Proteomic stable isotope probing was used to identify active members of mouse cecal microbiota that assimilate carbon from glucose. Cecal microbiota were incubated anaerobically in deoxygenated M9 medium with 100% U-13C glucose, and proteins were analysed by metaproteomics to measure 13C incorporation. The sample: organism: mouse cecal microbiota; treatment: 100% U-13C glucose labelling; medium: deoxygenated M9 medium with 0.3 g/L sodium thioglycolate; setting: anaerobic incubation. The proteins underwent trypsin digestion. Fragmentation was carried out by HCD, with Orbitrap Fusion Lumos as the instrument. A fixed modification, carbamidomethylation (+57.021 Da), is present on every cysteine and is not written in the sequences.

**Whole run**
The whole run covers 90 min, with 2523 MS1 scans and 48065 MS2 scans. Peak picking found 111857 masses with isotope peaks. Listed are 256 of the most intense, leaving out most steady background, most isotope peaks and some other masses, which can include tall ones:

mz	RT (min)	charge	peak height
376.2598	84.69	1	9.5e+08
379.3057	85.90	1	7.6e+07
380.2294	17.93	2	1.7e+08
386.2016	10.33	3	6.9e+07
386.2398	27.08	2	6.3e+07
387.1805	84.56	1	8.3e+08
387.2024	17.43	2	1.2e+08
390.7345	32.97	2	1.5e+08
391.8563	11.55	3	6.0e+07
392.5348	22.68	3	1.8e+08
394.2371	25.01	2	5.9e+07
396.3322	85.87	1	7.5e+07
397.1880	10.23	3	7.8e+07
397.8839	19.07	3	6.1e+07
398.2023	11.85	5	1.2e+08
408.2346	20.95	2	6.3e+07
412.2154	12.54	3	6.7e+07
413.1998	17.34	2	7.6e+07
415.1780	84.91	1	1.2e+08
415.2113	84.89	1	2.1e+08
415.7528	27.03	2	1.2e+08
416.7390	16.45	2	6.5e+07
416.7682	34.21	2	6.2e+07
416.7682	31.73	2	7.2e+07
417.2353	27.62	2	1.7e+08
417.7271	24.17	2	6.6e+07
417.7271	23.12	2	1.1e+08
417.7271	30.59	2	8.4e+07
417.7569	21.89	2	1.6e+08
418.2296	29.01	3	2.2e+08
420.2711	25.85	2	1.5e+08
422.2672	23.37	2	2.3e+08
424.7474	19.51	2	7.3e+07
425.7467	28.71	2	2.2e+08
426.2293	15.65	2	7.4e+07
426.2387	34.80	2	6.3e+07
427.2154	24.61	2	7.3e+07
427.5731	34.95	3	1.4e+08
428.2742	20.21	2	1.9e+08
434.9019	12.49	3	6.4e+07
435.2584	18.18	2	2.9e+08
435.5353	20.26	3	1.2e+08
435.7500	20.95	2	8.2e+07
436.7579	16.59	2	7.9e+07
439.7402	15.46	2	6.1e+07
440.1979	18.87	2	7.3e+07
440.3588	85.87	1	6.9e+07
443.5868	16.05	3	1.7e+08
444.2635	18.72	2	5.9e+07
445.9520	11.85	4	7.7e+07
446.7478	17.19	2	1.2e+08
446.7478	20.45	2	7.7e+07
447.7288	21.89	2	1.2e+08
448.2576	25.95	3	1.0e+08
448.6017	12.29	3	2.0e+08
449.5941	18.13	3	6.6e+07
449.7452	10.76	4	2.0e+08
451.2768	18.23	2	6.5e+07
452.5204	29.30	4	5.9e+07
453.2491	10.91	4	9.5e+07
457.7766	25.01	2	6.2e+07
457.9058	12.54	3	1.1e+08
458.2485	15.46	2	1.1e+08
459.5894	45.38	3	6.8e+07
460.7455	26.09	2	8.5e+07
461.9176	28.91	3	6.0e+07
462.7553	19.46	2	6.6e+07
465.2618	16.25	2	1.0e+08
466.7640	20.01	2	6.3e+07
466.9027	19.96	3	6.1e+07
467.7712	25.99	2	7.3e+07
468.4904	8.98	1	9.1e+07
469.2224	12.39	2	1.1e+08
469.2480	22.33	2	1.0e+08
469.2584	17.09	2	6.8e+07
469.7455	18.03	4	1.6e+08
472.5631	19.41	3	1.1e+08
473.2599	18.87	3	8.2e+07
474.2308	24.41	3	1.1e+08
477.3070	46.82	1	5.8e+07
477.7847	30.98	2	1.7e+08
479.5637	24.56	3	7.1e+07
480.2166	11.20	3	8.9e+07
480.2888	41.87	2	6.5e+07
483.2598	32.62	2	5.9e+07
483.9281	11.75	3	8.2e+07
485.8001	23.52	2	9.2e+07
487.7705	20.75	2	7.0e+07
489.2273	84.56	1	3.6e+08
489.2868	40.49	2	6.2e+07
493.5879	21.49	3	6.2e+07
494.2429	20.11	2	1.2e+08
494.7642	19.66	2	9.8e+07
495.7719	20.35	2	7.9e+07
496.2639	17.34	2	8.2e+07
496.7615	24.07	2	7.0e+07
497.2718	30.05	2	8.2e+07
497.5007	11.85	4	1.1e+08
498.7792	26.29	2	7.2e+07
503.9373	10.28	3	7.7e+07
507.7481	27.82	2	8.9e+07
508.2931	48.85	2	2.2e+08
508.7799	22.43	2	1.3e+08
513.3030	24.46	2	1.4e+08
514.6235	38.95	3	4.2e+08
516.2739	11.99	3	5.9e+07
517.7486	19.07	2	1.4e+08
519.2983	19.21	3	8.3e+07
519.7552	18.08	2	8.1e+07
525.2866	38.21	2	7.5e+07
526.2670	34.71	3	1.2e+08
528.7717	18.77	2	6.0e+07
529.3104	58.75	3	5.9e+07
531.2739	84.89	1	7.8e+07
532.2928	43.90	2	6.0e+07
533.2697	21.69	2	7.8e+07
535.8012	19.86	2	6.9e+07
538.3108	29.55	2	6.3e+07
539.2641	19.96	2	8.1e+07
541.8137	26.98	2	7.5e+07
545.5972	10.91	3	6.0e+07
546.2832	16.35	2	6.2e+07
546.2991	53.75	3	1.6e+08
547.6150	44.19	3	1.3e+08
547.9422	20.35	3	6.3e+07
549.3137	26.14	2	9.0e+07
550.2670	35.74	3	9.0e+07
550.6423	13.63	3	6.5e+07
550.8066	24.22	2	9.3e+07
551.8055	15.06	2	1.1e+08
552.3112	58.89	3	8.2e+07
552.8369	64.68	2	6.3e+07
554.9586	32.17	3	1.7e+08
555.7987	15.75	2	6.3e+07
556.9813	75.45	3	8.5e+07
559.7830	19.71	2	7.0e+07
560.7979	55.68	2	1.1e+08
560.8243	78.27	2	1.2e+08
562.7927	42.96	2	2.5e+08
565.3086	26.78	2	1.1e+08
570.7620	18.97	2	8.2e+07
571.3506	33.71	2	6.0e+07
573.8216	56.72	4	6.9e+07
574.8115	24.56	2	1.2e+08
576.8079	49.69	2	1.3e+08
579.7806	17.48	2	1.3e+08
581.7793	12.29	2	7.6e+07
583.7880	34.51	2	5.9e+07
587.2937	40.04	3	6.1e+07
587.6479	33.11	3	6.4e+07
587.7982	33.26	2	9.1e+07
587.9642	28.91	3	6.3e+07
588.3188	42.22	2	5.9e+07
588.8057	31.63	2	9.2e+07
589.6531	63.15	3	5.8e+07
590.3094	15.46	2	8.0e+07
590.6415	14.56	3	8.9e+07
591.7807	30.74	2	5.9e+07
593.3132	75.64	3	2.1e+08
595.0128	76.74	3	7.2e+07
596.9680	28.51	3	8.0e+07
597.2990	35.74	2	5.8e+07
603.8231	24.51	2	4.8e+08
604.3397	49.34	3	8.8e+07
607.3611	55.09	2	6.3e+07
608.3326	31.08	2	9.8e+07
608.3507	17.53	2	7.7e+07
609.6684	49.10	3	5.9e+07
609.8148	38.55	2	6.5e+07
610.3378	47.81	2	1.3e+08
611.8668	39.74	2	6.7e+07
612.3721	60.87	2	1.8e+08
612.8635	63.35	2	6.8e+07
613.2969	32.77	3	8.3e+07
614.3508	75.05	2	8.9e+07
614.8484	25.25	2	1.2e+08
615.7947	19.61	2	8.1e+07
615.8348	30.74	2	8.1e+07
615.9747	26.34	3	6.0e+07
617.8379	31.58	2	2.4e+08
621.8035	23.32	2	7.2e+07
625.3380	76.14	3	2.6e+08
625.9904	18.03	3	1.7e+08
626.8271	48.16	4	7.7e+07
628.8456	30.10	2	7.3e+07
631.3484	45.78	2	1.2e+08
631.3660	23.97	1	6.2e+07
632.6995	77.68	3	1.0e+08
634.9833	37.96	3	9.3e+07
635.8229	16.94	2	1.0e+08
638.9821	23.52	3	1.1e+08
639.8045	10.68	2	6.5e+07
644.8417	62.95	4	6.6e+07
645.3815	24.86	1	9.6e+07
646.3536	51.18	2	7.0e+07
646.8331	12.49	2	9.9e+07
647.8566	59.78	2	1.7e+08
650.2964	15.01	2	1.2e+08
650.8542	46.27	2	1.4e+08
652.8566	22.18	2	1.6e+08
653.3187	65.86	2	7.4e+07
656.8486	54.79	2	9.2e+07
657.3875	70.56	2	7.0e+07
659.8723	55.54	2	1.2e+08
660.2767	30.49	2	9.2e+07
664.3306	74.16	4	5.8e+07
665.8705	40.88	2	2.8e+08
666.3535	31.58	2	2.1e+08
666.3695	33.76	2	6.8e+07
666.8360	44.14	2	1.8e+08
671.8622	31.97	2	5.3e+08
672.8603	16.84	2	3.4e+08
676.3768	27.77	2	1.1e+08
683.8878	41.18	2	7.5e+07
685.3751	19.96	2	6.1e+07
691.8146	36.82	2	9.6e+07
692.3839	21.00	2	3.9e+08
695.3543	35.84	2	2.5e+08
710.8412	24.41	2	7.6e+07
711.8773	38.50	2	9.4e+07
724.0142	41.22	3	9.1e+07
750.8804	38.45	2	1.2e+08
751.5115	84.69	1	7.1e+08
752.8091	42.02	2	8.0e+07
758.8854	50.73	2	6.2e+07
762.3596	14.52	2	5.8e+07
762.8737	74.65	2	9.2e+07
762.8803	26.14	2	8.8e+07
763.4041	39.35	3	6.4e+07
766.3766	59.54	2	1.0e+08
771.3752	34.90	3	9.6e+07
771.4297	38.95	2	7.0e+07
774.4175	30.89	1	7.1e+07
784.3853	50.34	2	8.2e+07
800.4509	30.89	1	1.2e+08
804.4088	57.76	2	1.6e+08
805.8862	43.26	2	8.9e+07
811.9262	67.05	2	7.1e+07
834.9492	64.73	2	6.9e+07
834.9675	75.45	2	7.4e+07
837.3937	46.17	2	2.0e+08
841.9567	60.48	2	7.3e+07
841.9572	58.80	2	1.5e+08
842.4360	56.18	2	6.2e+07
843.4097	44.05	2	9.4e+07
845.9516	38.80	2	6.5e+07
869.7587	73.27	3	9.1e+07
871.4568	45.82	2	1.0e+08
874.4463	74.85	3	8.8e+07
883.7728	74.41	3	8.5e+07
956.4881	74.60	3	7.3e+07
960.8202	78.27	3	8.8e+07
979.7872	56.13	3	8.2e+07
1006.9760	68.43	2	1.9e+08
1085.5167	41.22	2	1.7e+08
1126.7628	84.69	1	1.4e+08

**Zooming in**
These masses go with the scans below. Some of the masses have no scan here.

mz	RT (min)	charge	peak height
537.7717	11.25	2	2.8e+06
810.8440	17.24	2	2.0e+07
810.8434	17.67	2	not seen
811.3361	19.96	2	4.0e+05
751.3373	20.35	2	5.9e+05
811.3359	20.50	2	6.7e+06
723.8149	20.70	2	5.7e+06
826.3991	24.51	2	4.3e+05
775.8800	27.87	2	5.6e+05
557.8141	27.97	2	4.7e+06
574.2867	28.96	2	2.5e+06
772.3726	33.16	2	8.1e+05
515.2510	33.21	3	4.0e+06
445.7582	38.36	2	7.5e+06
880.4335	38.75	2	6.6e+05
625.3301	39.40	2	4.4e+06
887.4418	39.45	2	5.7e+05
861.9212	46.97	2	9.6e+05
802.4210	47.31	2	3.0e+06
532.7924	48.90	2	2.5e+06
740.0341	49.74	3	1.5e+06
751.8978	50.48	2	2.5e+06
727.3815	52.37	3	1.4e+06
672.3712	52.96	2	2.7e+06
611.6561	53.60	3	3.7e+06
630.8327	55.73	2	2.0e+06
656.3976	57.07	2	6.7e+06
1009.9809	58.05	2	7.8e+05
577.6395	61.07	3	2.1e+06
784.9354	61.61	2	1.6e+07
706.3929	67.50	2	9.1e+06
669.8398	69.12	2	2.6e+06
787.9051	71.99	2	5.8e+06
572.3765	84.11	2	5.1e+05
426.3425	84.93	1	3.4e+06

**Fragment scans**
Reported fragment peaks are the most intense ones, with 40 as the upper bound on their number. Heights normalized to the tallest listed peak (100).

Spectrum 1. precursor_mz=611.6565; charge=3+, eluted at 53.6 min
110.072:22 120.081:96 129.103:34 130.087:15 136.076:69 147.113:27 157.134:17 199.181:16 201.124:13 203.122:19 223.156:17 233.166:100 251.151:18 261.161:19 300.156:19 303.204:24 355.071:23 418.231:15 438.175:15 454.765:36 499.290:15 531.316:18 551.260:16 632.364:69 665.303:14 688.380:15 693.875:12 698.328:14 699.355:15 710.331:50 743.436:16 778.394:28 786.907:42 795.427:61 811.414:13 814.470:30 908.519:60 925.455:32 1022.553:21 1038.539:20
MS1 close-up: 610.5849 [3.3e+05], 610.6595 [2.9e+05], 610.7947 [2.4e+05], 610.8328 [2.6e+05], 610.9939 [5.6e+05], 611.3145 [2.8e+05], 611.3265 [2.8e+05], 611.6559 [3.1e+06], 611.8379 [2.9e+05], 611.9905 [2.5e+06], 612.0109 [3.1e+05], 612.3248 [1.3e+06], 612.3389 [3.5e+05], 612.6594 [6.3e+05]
Assignments: y1+ +K (147.11), y3+ +GV (303.20), y4+ +D (418.23), y5+ +I (531.32), y6+ +T (632.36), y7+ +Y (795.43), y8+ +L (908.52), y9+ +N (1022.55), y12++ +HNI (693.88), y14++ +AD (786.91), b2+ +FI (261.16), b6+ (698.33), b7+ +I (811.41), b8+ +N (925.46), b9+ +L (1038.54), y1-H2O+ (129.10), y1-NH3+ (130.09), y7-NH3+ (778.39), a2+ (233.17), int IAD (300.16), int ADHN (438.18), imm. H (110.07), imm. F (120.08), imm. Y (136.08)
Likeliest peptide: FIADHNINLYTIDGVK
Probability correct: 99%

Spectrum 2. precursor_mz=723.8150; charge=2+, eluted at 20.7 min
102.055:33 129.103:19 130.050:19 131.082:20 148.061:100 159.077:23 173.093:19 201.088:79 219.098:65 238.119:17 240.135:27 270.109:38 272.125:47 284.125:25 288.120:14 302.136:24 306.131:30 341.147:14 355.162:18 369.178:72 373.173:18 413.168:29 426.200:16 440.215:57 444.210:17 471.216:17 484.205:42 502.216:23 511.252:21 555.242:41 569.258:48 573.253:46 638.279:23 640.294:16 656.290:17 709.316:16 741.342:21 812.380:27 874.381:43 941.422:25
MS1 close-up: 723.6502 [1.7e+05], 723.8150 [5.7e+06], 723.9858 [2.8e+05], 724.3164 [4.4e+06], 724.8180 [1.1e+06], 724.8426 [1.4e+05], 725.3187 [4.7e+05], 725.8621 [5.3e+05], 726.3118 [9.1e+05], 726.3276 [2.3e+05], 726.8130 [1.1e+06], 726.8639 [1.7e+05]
Assignments: y1+ +E (148.06), y2+ +A (219.10), y3+ +S (306.13), y9+ (874.38), b3+ +ETA (302.14), b5+ +EA (502.22), b6+ +A (573.25), b8+ +PA (741.34), b9+ +A (812.38), b10+ +E (941.42), y1-H2O+ (130.05), y2-H2O+ (201.09), y3-H2O+ (288.12), b3-H2O+ (284.13), b4-H2O+ (413.17), b5-H2O+ (484.21), b6-H2O+ (555.24), a1+ (102.06), int SA-CO (131.08), int SA (159.08), int TA (173.09), int AAP (240.14), int AEA (272.13), int EAAP (369.18), int TAEA (373.17), int PAAEA (440.22), int PAAEAE (569.26)
Likeliest peptide: ETAEAAPAAEAESAE
Probability correct: 98%

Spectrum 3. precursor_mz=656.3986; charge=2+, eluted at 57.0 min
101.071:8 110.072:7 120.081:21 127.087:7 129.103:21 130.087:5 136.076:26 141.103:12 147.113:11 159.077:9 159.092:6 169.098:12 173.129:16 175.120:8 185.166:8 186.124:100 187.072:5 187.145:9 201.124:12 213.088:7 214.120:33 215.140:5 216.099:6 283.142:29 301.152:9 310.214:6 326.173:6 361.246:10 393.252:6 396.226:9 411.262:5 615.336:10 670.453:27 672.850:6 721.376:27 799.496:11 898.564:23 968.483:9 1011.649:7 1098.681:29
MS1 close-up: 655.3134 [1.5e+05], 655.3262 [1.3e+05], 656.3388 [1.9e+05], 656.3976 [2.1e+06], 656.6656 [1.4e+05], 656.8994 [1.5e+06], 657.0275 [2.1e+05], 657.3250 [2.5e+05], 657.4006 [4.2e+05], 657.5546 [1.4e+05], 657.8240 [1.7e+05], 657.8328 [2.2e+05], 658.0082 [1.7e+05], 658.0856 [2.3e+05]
Assignments: y1+ +K (147.11), y3+ +TI (361.25), y6+ +PLV (670.45), y7+ +E (799.50), y8+ +V (898.56), y9+ +I (1011.65), y10+ +S (1098.68), b2+ +NV (214.12), b3+ +S (301.15), y1-H2O+ (129.10), y1-NH3+ (130.09), b3-H2O+ (283.14), b4-H2O+ (396.23), a2+ (186.12), int SI-CO (173.13), int TI-CO (187.15), int SI (201.12), int TI (215.14), int PLV (310.21), int VEP (326.17), int PLVT (411.26)
Likeliest peptide: NVSIVEPLVTIK
Probability correct: 99%

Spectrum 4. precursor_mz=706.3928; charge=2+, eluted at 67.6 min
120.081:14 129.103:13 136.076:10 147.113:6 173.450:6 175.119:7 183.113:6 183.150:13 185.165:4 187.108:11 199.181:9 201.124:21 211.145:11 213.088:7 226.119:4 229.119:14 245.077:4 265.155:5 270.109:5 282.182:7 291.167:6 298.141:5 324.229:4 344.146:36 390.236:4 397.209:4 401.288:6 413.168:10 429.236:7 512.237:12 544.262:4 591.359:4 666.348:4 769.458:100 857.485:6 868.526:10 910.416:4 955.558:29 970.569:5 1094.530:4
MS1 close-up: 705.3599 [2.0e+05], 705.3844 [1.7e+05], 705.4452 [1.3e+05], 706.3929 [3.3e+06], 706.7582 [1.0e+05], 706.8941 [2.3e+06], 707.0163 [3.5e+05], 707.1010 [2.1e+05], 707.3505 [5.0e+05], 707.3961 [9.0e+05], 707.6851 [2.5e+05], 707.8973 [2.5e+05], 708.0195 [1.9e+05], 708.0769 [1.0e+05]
Assignments: y1+ +R (175.12), y3+ +LI (401.29), y7+ (769.46), y8+ +V (868.53), y9+ +S (955.56), b2+ +LD (229.12), b3+ +D (344.15), b5+ +IS (544.26), a2+ (201.12), int SV (187.11)
Likeliest peptide: LDDISVPGVDLIR
Probability correct: 99%

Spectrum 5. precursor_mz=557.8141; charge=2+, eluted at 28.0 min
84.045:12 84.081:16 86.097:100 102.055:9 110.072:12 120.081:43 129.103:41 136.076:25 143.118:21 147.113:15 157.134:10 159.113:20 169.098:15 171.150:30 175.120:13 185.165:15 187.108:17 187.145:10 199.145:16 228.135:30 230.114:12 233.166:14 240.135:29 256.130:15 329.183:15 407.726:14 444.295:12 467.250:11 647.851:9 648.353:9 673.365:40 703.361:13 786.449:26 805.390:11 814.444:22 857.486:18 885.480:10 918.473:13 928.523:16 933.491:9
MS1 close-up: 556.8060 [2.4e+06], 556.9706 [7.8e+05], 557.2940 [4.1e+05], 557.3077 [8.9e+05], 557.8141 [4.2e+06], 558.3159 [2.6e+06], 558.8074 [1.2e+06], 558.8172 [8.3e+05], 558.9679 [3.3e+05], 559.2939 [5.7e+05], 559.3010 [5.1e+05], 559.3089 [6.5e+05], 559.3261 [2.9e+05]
Assignments: y1+ +R (175.12), y4+ +VGL (444.30), y6+ +ND (673.37), y7+ +I (786.45), y8+ +A (857.49), y9+ +A (928.52), b2+ +VS (187.11), b4+ +AA (329.18), b2-H2O+ (169.10), b3-H2O+ (240.14), a2+ (159.11), int IN (228.14), int SAA (230.11), imm. L/I (86.10)
Likeliest peptide: VSAAINDVGLR
Probability correct: 99%

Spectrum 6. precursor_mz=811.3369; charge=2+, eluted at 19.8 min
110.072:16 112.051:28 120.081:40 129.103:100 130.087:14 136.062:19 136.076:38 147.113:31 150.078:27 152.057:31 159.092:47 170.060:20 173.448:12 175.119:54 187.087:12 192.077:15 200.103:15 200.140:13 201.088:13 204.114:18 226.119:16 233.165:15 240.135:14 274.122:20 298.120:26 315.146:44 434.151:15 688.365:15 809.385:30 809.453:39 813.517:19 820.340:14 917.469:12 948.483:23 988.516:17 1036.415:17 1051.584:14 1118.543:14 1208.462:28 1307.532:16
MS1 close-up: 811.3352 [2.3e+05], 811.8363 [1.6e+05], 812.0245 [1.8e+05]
Assignments: y1+ +R (175.12), y7+ (820.34), y9+ +TN[Deamidated] (1036.42), y11+ +GD (1208.46), y12+ +V (1307.53), b2+ +WQ (315.15), b2-NH3+ (298.12), imm. W (159.09)
Likeliest peptide: WQVGDTN[Deamidated]GNQACDR
Probability correct: 85%

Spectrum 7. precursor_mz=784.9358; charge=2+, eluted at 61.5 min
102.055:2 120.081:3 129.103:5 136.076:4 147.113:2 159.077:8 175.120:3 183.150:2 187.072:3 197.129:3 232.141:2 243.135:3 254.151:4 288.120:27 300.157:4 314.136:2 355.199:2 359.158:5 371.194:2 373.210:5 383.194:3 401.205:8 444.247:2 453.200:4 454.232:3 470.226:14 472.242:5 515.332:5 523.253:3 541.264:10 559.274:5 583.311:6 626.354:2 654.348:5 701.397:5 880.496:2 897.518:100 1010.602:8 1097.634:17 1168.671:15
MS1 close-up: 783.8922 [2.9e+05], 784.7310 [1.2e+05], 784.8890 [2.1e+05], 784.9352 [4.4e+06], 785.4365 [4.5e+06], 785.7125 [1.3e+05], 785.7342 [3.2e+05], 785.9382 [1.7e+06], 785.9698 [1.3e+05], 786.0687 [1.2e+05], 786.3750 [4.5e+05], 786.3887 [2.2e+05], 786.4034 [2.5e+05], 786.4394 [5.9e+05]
Assignments: y1+ +R (175.12), y2+ +G (232.14), y5+ +GLL (515.33), y7+ +GE (701.40), y9+ +PV (897.52), y10+ +I (1010.60), y11+ +S (1097.63), y12+ +A (1168.67), b2+ +TG (159.08), b3+ +E (288.12), b4+ +I (401.21), b5+ +A (472.24), b6+ +S (559.27), y9-NH3+ (880.50), b4-H2O+ (383.19), b5-H2O+ (454.23), b6-H2O+ (541.26), b7-H2O+ (654.35), a4+ (373.21), a5+ (444.25), int GE (187.07), int PV (197.13), int EI (243.14), int PVG (254.15), int GEI (300.16), int GEIA (371.19), imm. E (102.06)
Likeliest peptide: TGEIASIPVGEGLLGR
Probability correct: 99%

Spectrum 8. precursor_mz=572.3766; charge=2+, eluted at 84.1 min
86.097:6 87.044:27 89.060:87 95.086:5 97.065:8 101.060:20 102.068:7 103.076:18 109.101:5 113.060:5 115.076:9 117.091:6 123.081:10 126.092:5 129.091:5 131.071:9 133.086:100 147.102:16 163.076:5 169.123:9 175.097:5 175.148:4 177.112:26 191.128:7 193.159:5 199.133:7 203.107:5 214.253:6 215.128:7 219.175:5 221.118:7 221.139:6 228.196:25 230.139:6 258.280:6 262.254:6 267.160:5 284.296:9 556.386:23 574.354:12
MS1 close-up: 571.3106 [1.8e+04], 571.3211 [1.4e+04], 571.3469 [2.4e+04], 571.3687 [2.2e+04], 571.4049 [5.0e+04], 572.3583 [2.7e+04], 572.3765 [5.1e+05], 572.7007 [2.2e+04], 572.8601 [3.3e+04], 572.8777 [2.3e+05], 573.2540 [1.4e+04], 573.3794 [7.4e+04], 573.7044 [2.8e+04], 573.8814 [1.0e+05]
Assignments: y5+ (574.35), imm. L/I (86.10)
Likeliest peptide: KKSILLISNK
Probability correct: 55%

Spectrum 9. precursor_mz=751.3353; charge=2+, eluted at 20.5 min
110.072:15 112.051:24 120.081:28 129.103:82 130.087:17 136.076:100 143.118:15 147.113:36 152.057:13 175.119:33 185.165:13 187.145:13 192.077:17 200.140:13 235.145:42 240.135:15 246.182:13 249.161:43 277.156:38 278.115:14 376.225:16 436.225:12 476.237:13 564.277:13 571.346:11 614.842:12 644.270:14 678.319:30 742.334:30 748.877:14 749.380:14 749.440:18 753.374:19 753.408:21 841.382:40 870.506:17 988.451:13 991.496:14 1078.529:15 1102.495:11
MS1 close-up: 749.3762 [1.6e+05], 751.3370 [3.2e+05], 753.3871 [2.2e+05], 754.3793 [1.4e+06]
Assignments: y1+ +R (175.12), y5+ (564.28), y6+ +N (678.32), y7+ +Y (841.38), y8+ +F (988.45), y9+ +N (1102.50), b6-NH3+ (644.27), precursor-H2O++ (742.33), imm. F (120.08), imm. Y (136.08)
Likeliest peptide: QGVDNFYNSSSQR
Probability correct: 99%

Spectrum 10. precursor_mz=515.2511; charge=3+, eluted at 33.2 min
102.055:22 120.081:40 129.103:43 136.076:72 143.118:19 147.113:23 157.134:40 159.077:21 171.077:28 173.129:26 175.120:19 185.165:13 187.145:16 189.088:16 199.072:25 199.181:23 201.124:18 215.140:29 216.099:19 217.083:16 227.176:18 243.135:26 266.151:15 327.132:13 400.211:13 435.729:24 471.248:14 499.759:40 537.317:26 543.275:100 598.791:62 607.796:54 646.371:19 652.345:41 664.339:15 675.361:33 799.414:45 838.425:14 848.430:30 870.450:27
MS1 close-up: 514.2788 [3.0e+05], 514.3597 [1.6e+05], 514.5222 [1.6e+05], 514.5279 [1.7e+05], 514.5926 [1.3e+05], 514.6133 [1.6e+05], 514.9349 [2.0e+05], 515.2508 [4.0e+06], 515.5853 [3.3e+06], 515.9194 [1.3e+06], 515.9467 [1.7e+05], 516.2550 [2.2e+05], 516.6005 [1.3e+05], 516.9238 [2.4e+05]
Assignments: y1+ +K (147.11), y4+ +SFR (537.32), y5+ +D (652.35), y6+ +F (799.41), y6++ (400.21), y7+ +A (870.45), y7++ (435.73), y8++ +A (471.25), y9++ +G (499.76), y10++ +S (543.28), y11++ +E (607.80), y12++ +L (664.34), b2+ +ES (217.08), y1-H2O+ (129.10), y11-H2O++ (598.79), b2-H2O+ (199.07), a1+ (102.06), a2+ (189.09), int SL-CO (173.13), int SL (201.12), int LE-CO (215.14), int SGA (216.10), int LE (243.14), imm. F (120.08)
Likeliest peptide: ESLESGAAFDSFRK
Probability correct: 99%

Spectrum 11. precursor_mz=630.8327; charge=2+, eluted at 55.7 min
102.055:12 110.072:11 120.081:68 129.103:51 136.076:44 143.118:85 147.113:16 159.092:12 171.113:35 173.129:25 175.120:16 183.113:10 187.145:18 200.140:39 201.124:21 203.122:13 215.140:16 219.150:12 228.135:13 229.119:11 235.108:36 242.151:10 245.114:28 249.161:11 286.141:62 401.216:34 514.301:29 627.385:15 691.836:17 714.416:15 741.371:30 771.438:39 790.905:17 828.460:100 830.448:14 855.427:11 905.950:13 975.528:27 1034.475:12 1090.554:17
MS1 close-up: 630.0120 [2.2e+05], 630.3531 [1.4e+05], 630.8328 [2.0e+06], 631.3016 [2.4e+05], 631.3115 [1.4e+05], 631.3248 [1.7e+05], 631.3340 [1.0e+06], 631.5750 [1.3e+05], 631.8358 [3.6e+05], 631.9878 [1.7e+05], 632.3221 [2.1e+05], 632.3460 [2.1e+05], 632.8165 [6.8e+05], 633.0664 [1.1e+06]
Assignments: y2+ +PE (245.11), y3+ +R (401.22), y4+ +I (514.30), y5+ +L (627.39), y6+ +S (714.42), y7+ +G (771.44), y8+ +G (828.46), y9+ +F (975.53), y10+ +D (1090.55), b2+ +GL (171.11), b3+ +D (286.14), a2+ (143.12), int SL-CO (173.13), int SL-H2O (183.11), int SL (201.12), int LD (229.12), imm. E (102.06), imm. F (120.08)
Likeliest peptide: GLDFGGSLIRPE
Probability correct: 99%

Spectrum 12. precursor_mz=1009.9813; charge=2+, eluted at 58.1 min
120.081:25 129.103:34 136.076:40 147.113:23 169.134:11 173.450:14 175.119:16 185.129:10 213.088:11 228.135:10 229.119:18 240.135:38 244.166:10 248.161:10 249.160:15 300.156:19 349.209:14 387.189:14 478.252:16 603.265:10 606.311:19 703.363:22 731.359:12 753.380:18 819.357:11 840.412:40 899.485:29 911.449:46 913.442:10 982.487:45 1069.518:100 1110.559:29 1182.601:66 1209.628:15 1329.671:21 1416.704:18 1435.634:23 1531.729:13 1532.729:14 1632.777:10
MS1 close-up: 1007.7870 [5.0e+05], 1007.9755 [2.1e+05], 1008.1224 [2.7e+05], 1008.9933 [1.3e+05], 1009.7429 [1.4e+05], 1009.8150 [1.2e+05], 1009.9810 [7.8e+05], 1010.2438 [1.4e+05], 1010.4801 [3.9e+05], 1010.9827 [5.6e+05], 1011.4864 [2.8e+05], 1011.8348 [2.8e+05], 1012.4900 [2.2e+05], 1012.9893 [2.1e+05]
Assignments: y1+ +K (147.11), y2+ +T (248.16), y3+ +T (349.21), y4+ +E (478.25), y5+ +Q (606.31), y6+ +F (753.38), y7+ +S (840.41), y8+ +A (911.45), y9+ +A (982.49), y10+ +S (1069.52), y11+ +L (1182.60), y12+ +F (1329.67), y13+ +S (1416.70), y14+ +D (1531.73), y15+ +T (1632.78), b4+ (387.19), b6+ +TD (603.27), y1-H2O+ (129.10), b3-H2O+ (240.14), b8-H2O+ (819.36), int VE (229.12), imm. F (120.08), y14+ M+1 (1532.73)
Likeliest peptide: ASVETDSFLSAASFQETTK
Probability correct: 99%

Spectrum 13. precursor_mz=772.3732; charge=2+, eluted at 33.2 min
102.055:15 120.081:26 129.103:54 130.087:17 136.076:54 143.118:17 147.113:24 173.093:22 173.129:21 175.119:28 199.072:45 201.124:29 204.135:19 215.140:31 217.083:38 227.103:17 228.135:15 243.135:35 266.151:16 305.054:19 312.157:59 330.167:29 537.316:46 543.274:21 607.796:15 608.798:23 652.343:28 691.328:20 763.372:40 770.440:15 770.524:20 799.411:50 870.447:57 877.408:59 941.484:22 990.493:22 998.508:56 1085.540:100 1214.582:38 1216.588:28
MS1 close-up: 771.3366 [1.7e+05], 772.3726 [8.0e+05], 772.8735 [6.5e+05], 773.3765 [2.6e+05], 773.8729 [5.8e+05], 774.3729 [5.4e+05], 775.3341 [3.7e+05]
Same neutral mass as scan 10, at another charge and at about the same time. The peaks in common include that scan's b2+, y1+, y4+, y5+, y6+, y7+, y10++ and y11++.
Assignments: y1+ +K (147.11), y4+ +SFR (537.32), y5+ +D (652.34), y6+ +F (799.41), y7+ +A (870.45), y8+ +A (941.48), y9+ +G (998.51), y10+ +S (1085.54), y10++ (543.27), y11+ +E (1214.58), y11++ (607.80), b2+ +ES (217.08), b3+ +L (330.17), y1-H2O+ (129.10), y1-NH3+ (130.09), b2-H2O+ (199.07), b3-H2O+ (312.16), a1+ (102.06), precursor-H2O++ (763.37), int SL-CO (173.13), int SL (201.12), int LE-CO (215.14), int LE (243.14), imm. F (120.08)
Likeliest peptide: ESLESGAAFDSFRK
Probability correct: 99%

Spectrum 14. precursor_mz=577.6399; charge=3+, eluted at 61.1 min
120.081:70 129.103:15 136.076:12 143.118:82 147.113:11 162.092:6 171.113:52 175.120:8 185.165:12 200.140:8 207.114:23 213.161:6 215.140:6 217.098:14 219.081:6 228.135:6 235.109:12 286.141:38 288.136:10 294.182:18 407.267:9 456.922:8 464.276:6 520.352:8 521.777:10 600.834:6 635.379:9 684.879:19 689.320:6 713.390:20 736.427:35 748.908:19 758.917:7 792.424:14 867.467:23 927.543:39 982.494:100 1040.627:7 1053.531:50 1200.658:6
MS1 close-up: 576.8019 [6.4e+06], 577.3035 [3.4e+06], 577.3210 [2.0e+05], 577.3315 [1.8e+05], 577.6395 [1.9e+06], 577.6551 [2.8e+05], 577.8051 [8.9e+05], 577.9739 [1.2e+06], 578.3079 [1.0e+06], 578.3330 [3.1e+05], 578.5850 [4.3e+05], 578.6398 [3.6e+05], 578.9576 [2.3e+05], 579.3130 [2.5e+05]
Assignments: y1+ +R (175.12), y7+ (927.54), y7++ (464.28), y8+ +L (1040.63), y9+ +C (1200.66), y9++ (600.83), y11++ +PA (684.88), y12++ +G (713.39), y13++ +A (748.91), y14++ +S (792.42), b2+ +FS (235.11), y3-NH3++ (200.14), b2-H2O+ (217.10), b3-H2O+ (288.14), a2+ (207.11), imm. F (120.08)
Likeliest peptide: FSAGPACLPEWVLKR
Probability correct: 99%

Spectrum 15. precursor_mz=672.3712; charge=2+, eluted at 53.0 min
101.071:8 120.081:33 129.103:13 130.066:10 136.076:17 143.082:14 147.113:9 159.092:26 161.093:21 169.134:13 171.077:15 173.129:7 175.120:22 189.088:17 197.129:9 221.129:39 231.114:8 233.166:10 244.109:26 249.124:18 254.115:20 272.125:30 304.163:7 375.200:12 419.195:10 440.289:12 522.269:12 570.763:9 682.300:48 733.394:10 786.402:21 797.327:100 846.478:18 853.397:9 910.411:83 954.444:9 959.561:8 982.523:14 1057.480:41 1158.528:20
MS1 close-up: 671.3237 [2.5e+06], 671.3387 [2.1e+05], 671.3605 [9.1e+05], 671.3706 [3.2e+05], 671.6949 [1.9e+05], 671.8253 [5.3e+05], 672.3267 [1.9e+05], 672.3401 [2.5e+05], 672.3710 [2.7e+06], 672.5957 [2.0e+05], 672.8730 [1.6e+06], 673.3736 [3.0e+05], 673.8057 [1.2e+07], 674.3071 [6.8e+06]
Assignments: y1+ +K (147.11), y7+ (846.48), y8+ +I (959.56), y1-H2O+ (129.10), a2+ (101.07)
Likeliest peptide: AGANAICELLALK
Probability correct: 75%

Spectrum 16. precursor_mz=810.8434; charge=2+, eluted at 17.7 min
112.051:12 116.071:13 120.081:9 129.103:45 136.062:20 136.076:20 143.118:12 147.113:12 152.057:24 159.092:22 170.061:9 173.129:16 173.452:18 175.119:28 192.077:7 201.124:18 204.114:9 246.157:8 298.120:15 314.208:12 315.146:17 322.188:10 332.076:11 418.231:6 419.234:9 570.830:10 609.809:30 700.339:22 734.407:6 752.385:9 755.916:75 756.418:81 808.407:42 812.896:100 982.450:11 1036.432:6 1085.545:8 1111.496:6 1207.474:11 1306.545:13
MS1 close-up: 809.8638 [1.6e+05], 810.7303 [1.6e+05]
Compared with scan 6, this peptide measures about 0.99 Da lighter. The peaks in common include scan 6's b2+ and y1+. Moved by the same mass: that scan's y11+ to 1207.47, y12+ to 1306.55.
Assignments: y1+ +R (175.12), y11+ (1207.47), y12+ +V (1306.55), b2+ +WQ (315.15), b2-NH3+ (298.12), imm. W (159.09)
Likeliest peptide: WQVGDTNGNQACDR
Probability correct: 60%

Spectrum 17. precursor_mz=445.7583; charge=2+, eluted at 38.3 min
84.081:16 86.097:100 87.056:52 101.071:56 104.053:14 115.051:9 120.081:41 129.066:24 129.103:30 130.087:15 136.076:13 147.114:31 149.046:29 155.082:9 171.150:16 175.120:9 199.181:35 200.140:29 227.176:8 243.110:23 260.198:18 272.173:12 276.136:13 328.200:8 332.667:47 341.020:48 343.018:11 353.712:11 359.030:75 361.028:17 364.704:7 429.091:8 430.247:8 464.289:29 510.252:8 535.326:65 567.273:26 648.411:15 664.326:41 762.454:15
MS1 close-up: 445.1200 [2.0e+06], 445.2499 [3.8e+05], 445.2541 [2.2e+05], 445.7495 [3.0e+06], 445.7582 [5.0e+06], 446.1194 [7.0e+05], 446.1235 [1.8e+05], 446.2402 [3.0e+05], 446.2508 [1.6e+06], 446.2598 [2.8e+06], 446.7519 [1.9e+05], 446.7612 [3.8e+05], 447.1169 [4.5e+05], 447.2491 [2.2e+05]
Assignments: y1+ +K (147.11), y2+ +L (260.20), y4+ +GF (464.29), y5+ +A (535.33), y6+ +I (648.41), y7+ +N (762.45), b2+ +GA (129.07), b3+ +N (243.11), y1-H2O+ (129.10), y1-NH3+ (130.09), a2+ (101.07), int AGF (276.14), imm. K-NH3 (84.08), imm. L/I (86.10), imm. N (87.06), imm. F (120.08)
Likeliest peptide: GANIAGFLK
Probability correct: 95%

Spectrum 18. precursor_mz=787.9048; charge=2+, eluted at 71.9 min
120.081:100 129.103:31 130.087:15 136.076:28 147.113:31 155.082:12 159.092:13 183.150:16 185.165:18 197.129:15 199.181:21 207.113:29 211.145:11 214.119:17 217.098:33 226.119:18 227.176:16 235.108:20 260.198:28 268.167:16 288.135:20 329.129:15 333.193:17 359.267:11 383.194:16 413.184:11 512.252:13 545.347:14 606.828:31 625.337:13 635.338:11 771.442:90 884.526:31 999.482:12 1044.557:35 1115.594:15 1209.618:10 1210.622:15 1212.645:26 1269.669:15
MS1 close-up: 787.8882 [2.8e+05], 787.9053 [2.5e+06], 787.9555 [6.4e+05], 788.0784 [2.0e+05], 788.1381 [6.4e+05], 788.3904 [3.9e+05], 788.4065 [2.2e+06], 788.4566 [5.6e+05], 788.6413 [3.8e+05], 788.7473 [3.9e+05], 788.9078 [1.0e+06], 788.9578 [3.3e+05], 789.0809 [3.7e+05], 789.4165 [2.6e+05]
Compared with scan 14, this peptide measures about 156.10 Da lighter. The peaks in common include scan 14's b2+. Moved by the same mass, divided by the ion's charge: that scan's y7+ to 771.44 (y6+ here), y8+ to 884.53 (y7+ here), y9+ to 1044.56 (y8+ here), y11++ to 606.83 (y10++ here), y12++ to 635.34 (y11++ here).
Assignments: y1+ +K (147.11), y2+ +L (260.20), y3+ +V (359.27), y4+ +W (545.35), y6+ +PE (771.44), y7+ +L (884.53), y8+ +C (1044.56), y9+ +A (1115.59), y10+ +P (1212.65), y10++ (606.83), y11+ +G (1269.67), y11++ (635.34), b2+ +FS (235.11), y1-H2O+ (129.10), y1-NH3+ (130.09), b2-H2O+ (217.10), b3-H2O+ (288.14), a2+ (207.11), int GP (155.08), int LP-CO (183.15), int LP (211.15), int AGP (226.12), int PAC (329.13), int PEW (413.18), int PEWV (512.25), int PEWVL (625.34), imm. F (120.08), imm. W (159.09)
Likeliest peptide: FSAGPACLPEWVLK
Probability correct: 99%

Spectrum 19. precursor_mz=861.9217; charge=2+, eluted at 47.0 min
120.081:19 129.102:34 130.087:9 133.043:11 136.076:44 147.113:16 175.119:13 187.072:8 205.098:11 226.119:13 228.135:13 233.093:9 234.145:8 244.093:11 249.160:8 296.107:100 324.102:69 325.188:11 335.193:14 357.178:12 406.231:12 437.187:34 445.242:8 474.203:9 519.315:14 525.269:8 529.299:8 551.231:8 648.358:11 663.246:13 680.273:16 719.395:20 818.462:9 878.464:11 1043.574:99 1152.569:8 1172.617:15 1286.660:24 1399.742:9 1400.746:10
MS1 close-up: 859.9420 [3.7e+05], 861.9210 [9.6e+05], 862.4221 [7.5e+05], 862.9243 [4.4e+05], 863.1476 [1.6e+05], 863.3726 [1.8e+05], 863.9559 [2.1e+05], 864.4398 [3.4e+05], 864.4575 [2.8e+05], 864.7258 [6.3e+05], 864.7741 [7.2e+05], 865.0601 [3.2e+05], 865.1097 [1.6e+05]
Assignments: y1+ +K (147.11), y2+ +S (234.15), y3+ +T (335.19), y4+ +A (406.23), y5+ +L (519.32), y6+ +E (648.36), y7+ +A (719.40), y8+ +V (818.46), y10+ +PQ (1043.57), y11+ +E (1172.62), y12+ +N (1286.66), y13+ +L (1399.74), b2+ +CY (324.10), b3+ +L (437.19), b4+ +N (551.23), b5+ +E (680.27), y1-H2O+ (129.10), y1-NH3+ (130.09), b5-NH3+ (663.25), a1+ (133.04), a2+ (296.11), int PQ (226.12), int LN (228.14), int NE (244.09), int PQV (325.19), int LNE (357.18), int PQVAE (525.27), imm. Y (136.08), y13+ M+1 (1400.75)
Likeliest peptide: CYLNEPQVAELATSK
Probability correct: 99%

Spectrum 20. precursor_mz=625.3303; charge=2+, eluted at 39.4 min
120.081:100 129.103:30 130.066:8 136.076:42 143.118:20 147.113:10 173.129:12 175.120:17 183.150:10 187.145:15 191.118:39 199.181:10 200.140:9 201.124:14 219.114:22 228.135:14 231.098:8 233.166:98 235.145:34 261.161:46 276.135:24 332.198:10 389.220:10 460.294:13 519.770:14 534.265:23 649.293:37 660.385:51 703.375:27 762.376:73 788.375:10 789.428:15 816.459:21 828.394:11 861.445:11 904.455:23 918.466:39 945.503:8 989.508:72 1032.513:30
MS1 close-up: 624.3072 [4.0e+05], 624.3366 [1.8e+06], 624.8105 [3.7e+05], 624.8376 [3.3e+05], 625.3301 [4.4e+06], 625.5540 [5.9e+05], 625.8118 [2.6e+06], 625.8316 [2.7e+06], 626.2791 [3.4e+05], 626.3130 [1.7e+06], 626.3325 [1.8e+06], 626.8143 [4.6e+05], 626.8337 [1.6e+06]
Assignments: y1+ +R (175.12), y5+ (534.27), y6+ +D (649.29), y7+ +L (762.38), y8+ +V (861.45), y9+ +G (918.47), y10+ +A (989.51), b2+ +FL (261.16), b3+ +A (332.20), b4+ +G (389.22), a2+ (233.17), int AGV (228.14), imm. F (120.08)
Likeliest peptide: FLAGVLDSNASR
Probability correct: 99%

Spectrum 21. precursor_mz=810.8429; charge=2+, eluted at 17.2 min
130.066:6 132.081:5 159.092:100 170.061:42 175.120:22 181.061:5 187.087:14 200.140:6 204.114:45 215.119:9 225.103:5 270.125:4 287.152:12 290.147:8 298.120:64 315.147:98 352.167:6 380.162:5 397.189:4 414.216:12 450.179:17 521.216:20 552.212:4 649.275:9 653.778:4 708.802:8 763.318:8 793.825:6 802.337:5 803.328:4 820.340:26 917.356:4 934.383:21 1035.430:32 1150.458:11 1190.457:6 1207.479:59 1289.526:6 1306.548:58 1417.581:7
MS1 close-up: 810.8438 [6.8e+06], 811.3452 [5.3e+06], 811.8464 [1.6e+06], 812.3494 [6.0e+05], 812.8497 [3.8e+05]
Compared with scan 6, this peptide measures about 0.99 Da lighter. Shared peaks include that scan's b2+, y1+ and y7+. Moved by the same mass: that scan's y9+ to 1035.43, y11+ to 1207.48, y12+ to 1306.55.
Assignments: y1+ +R (175.12), y2+ +D (290.15), y3+ +C (450.18), y4+ +A (521.22), y5+ +Q (649.28), y6+ +N (763.32), y7+ +G (820.34), y8+ +N (934.38), y9+ +T (1035.43), y10+ +D (1150.46), y11+ +G (1207.48), y12+ +V (1306.55), y12++ (653.78), b2+ +WQ (315.15), b3+ +V (414.22), y8-NH3+ (917.36), y11-NH3+ (1190.46), y12-NH3+ (1289.53), y13-NH3+ (1417.58), y13-H2O++ (708.80), b2-NH3+ (298.12), b3-NH3+ (397.19), a2+ (287.15), precursor-NH3++ (802.34), imm. W (159.09)
Likeliest peptide: WQVGDTNGNQACDR
Probability correct: 99%

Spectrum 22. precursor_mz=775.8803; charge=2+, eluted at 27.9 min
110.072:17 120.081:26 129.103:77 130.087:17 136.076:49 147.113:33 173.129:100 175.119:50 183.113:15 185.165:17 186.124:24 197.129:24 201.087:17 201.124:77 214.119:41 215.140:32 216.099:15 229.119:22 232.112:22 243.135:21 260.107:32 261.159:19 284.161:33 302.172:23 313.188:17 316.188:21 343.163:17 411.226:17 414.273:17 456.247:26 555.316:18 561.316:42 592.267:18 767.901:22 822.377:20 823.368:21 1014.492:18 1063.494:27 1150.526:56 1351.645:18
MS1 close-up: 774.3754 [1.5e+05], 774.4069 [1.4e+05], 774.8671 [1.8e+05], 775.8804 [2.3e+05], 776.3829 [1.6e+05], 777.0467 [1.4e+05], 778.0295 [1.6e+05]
Assignments: y1+ +R (175.12), y10+ (1150.53), b2+ +TV (201.12), b3+ +T (302.17), b2-H2O+ (183.11), b3-H2O+ (284.16), a2+ (173.13)
Likeliest peptide: TVTVSSEETEEALR
Probability correct: 90%

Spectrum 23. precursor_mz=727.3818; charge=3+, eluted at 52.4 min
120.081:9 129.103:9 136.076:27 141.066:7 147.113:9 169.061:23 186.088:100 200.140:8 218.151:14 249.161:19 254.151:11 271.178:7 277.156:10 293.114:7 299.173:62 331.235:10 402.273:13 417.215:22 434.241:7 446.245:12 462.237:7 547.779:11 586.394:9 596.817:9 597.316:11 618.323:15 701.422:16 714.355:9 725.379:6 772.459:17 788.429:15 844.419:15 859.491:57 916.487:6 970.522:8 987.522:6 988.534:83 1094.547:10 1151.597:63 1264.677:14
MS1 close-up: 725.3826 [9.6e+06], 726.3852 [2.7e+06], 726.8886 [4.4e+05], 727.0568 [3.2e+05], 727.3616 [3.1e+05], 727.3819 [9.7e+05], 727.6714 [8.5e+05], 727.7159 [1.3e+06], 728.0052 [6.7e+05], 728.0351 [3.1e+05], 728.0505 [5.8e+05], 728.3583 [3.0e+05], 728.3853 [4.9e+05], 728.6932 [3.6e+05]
Assignments: y6+ (618.32), y8+ +GI (788.43), y9+ +Q (916.49), y10+ +A (987.52), b10+ (1094.55), b10++ (547.78), b11++ +V (597.32), b12+ +A (1264.68), b14++ +QG (725.38)
Likeliest peptide: RPGEPDLTVEVAQGIGADTVR
Probability correct: 90%

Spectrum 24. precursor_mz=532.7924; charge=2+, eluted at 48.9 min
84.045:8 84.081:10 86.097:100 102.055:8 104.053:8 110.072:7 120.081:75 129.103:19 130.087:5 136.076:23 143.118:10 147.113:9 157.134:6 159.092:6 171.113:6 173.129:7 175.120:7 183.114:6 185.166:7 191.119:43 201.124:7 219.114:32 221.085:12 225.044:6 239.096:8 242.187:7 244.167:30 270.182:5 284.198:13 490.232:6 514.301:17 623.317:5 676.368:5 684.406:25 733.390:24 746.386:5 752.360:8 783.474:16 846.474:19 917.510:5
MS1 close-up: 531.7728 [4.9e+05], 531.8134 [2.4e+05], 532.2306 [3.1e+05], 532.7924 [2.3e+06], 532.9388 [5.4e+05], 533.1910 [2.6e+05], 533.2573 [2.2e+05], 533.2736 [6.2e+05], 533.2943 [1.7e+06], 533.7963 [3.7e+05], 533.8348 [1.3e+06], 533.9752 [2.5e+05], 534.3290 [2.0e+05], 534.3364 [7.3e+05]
Assignments: y1+ +K (147.11), y2+ +P (244.17), y6+ (676.37), y7+ +G (733.39), y8+ +L (846.47), y9+ +A (917.51), b2+ +FA (219.11), y1-H2O+ (129.10), y1-NH3+ (130.09), a2+ (191.12), int LG-CO (143.12), int LG (171.11), imm. E-H2O (84.05), imm. K-NH3 (84.08), imm. L/I (86.10), imm. E (102.06), imm. F (120.08)
Likeliest peptide: FALGGEFVPK
Probability correct: 99%

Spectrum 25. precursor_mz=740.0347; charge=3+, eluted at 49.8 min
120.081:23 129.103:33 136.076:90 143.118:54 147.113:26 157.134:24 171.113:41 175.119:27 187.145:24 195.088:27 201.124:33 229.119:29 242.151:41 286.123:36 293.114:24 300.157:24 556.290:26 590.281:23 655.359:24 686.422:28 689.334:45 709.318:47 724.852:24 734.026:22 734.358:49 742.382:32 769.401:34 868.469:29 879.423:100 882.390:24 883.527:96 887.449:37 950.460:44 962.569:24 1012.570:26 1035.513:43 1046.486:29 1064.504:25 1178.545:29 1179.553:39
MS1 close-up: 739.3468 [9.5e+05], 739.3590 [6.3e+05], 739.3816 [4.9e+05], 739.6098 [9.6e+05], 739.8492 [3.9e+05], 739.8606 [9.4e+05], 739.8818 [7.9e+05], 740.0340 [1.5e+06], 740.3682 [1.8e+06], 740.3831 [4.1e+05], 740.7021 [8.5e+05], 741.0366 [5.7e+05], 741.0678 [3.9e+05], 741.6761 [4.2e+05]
Assignments: y1+ +R (175.12), y5+ (709.32), y7+ +GI (879.42), y8+ +A (950.46), y9+ +N (1064.50), y10+ +N (1178.55), b2+ +GH (195.09), b5+ +YVV (556.29), b6+ +V (655.36), b7+ +N (769.40), b8+ +V (868.47), y9-H2O+ (1046.49), precursor-H2O+++ (734.03), precursor-NH3+++ (734.36), int GI-CO (143.12), int GI (171.11), int VT (201.12), int AGI (242.15), int GIE (300.16), imm. F (120.08), imm. Y (136.08), y10+ M+1 (1179.55)
Likeliest peptide: GHYVVVNVTANNAGIEEFER
Probability correct: 99%

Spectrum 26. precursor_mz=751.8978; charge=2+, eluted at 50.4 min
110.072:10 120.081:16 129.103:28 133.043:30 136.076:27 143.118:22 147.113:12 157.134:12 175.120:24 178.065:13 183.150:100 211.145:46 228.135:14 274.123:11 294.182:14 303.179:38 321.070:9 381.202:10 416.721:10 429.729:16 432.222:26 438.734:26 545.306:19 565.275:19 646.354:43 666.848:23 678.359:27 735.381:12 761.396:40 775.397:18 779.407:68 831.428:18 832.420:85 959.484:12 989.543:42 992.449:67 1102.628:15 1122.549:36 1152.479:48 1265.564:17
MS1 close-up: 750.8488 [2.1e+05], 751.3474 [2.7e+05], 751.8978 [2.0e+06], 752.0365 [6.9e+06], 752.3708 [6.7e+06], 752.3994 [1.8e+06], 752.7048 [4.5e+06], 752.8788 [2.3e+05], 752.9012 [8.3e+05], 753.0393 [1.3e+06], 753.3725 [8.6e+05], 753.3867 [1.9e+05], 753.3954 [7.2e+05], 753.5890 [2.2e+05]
Assignments: no assignments
Likeliest peptide: not identified

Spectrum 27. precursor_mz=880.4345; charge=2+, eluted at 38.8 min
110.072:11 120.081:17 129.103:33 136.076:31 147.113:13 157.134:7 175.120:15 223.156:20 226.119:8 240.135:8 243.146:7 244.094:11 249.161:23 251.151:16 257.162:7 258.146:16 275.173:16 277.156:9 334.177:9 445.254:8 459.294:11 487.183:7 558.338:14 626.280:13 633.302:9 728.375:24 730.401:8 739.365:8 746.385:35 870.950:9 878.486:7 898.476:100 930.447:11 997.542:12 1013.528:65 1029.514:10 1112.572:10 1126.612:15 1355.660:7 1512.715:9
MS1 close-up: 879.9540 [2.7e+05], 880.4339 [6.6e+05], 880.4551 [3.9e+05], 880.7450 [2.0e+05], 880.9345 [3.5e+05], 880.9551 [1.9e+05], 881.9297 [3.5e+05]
Assignments: y1+ +R (175.12), y5+ (445.25), y6+ +I (558.34), y10+ (898.48), y11+ +V (997.54), y12+ +D (1112.57), y14+ +DQ (1355.66), b2+ +YI (277.16), b3+ +G (334.18), a2+ (249.16), int PAG (226.12), imm. Y (136.08)
Likeliest peptide: YIGADQDVPAGDIGVGGR
Probability correct: 99%
Looks chimeric with: EGGFNKLPADAAEAIQK, 2+, precursor 879.96. Ions: y1+ (147.11), b3+ (244.09), y2+ (275.17), y4+ (459.29), b6+ (633.30), b7+ (746.39), y10+ (1013.53), y11+ (1126.61)

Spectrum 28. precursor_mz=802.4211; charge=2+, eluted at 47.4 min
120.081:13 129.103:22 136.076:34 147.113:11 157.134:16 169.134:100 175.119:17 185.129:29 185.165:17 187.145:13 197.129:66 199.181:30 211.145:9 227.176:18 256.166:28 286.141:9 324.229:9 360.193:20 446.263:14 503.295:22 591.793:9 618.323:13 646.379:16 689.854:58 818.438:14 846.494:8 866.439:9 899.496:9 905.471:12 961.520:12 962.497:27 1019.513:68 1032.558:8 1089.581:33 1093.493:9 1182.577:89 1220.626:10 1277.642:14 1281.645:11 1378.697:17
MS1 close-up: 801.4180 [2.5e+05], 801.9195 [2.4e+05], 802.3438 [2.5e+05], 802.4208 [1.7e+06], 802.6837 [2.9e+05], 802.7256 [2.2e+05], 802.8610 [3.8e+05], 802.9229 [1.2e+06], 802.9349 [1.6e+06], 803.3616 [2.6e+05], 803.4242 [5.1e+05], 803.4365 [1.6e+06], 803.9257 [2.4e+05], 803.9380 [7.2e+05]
Assignments: y1+ +K (147.11), y4+ +GEI (446.26), y6+ +SI (646.38), y8+ +TV (846.49), y9+ +D (961.52), y10+ +A (1032.56), y11+ +G (1089.58), y12+ +M (1220.63), y13+ +G (1277.64), b2+ +IA (185.13), b3+ +A (256.17), y1-H2O+ (129.10), a2+ (157.13)
Likeliest peptide: IAAAGMGADTVSIGEIK
Probability correct: 99%
Looks chimeric with: ILPVYGGSSIDSQIR, 2+, precursor 802.94. Ions: y1+ (175.12), b2+ (227.18), b3+ (324.23), y4+ (503.30), y5+ (618.32), y7+ (818.44), y8+ (905.47), y9+ (962.50), y10+ (1019.51), y11+ (1182.58), y12+ (1281.65), y13+ (1378.70)

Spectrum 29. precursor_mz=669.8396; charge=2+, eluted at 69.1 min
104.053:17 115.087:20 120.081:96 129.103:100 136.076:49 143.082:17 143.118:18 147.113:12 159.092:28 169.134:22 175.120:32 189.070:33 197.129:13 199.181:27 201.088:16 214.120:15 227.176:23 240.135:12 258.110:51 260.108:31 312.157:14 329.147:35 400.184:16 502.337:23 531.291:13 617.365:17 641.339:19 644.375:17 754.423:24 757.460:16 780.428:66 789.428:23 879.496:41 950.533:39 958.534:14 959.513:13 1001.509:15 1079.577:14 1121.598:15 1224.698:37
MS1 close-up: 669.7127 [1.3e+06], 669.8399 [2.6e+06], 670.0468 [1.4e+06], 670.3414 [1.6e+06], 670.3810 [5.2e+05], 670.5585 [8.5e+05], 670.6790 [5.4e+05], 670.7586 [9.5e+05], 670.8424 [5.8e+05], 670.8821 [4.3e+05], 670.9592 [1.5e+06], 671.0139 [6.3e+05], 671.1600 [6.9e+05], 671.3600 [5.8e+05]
Assignments: y1+ +R (175.12), y4+ +LLT (502.34), y5+ +D (617.37), y6+ +Y (780.43), y7+ +V (879.50), y8+ +A (950.53), y9+ +E (1079.58), b2+ +MG (189.07), b3+ +A (260.11), y9-H2O++ (531.29), int GAE (258.11), int GAEA (329.15), imm. M (104.05), imm. Y (136.08)
Likeliest peptide: MGAEAVYDLLTR
Probability correct: 99%

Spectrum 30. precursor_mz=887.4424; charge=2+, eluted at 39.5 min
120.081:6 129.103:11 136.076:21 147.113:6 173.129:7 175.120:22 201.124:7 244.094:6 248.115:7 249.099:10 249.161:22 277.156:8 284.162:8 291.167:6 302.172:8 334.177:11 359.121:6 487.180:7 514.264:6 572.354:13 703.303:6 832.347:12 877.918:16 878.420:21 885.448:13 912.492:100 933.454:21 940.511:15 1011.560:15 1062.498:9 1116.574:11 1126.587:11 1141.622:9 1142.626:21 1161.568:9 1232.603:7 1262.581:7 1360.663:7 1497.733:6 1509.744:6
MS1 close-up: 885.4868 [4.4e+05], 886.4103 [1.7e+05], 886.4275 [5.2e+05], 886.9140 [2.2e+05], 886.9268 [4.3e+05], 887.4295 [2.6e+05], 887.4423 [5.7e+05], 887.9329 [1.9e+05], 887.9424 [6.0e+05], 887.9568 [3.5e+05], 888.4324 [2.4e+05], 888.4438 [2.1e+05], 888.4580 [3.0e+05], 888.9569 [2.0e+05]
Assignments: y1+ +R (175.12), y10+ (912.49), y11+ +V (1011.56), y12+ +D (1126.59), y16+ (1497.73), b2+ +YI (277.16), b3+ +G (334.18), a2+ (249.16), int DQ (244.09), int DQD (359.12), imm. Y (136.08)
Likeliest peptide: YIGADQDVPAGD[Methyl]IGVGGR
Probability correct: 30%

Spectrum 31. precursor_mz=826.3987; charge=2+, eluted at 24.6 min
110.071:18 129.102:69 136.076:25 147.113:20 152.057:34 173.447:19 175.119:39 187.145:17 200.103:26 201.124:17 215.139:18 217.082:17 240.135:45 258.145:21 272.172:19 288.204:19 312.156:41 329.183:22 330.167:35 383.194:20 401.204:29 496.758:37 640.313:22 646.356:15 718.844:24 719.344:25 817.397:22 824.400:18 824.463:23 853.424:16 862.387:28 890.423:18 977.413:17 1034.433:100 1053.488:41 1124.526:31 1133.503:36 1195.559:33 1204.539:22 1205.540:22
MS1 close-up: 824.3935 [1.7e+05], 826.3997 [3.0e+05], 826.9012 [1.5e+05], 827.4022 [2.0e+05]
Assignments: y1+ +R (175.12), y2+ +I (288.20), y6+ (646.36), y8+ +DE (890.42), y9+ +Y (1053.49), y10+ +A (1124.53), y11+ +A (1195.56), b2+ +EK (258.15), b3+ +A (329.18), b2-H2O+ (240.14), b3-NH3+ (312.16), precursor-H2O++ (817.40), int SEI (330.17), int ASEI (401.20), imm. Y (136.08)
Likeliest peptide: EKAQAAYDEAASEIR
Probability correct: 98%

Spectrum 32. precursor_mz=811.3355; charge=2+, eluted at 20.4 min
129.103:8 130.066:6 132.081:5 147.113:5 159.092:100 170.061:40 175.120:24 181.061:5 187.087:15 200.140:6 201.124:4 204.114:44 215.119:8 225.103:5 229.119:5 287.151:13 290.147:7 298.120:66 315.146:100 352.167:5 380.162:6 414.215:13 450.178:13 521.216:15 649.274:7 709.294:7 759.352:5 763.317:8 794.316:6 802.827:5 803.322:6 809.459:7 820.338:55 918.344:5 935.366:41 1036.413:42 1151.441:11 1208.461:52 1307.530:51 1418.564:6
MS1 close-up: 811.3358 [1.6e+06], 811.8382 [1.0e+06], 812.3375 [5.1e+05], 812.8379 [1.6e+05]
Same precursor as scan 6. The peaks in common include scan 6's b2+, y1+, y7+, y9+, y11+ and y12+.
Assignments: y1+ +R (175.12), y2+ +D (290.15), y3+ +C (450.18), y4+ +A (521.22), y5+ +Q (649.27), y6+ +N (763.32), y7+ +G (820.34), y8+ +N[Deamidated] (935.37), y9+ +T (1036.41), y10+ +D (1151.44), y11+ +G (1208.46), y12+ +V (1307.53), b2+ +WQ (315.15), b3+ +V (414.22), y8-NH3+ (918.34), y13-NH3+ (1418.56), y13-H2O++ (709.29), b2-NH3+ (298.12), a2+ (287.15), precursor-NH3++ (802.83), imm. W (159.09), precursor-NH3++ M+1 (803.32)
Likeliest peptide: WQVGDTN[Deamidated]GNQACDR
Probability correct: 99%

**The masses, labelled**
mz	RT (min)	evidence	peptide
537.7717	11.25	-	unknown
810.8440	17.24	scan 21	WQVGDTNGNQACDR
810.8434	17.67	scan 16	WQVGDTNGNQACDR (uncertain)
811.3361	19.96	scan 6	WQVGDTN[Deamidated]GNQACDR
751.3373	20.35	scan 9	QGVDNFYNSSSQR
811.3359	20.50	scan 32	WQVGDTN[Deamidated]GNQACDR
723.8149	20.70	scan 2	ETAEAAPAAEAESAE
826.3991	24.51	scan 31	EKAQAAYDEAASEIR
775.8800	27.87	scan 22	TVTVSSEETEEALR
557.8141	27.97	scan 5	VSAAINDVGLR
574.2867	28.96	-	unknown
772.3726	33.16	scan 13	ESLESGAAFDSFRK
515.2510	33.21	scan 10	ESLESGAAFDSFRK
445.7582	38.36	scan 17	GANIAGFLK
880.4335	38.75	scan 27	YIGADQDVPAGDIGVGGR
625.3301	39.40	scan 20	FLAGVLDSNASR
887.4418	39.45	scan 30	YIGADQDVPAGD[Methyl]IGVGGR (only a guess)
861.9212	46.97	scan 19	CYLNEPQVAELATSK
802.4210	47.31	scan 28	IAAAGMGADTVSIGEIK
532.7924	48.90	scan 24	FALGGEFVPK
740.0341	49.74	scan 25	GHYVVVNVTANNAGIEEFER
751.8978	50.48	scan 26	unknown
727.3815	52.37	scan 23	RPGEPDLTVEVAQGIGADTVR
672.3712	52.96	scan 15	AGANAICELLALK (uncertain)
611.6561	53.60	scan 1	FIADHNINLYTIDGVK
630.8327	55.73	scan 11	GLDFGGSLIRPE
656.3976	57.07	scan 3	NVSIVEPLVTIK
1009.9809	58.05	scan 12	ASVETDSFLSAASFQETTK
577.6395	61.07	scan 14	FSAGPACLPEWVLKR
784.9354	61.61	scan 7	TGEIASIPVGEGLLGR
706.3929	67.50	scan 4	LDDISVPGVDLIR
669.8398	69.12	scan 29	MGAEAVYDLLTR
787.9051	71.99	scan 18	FSAGPACLPEWVLK
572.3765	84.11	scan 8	KKSILLISNK (uncertain)
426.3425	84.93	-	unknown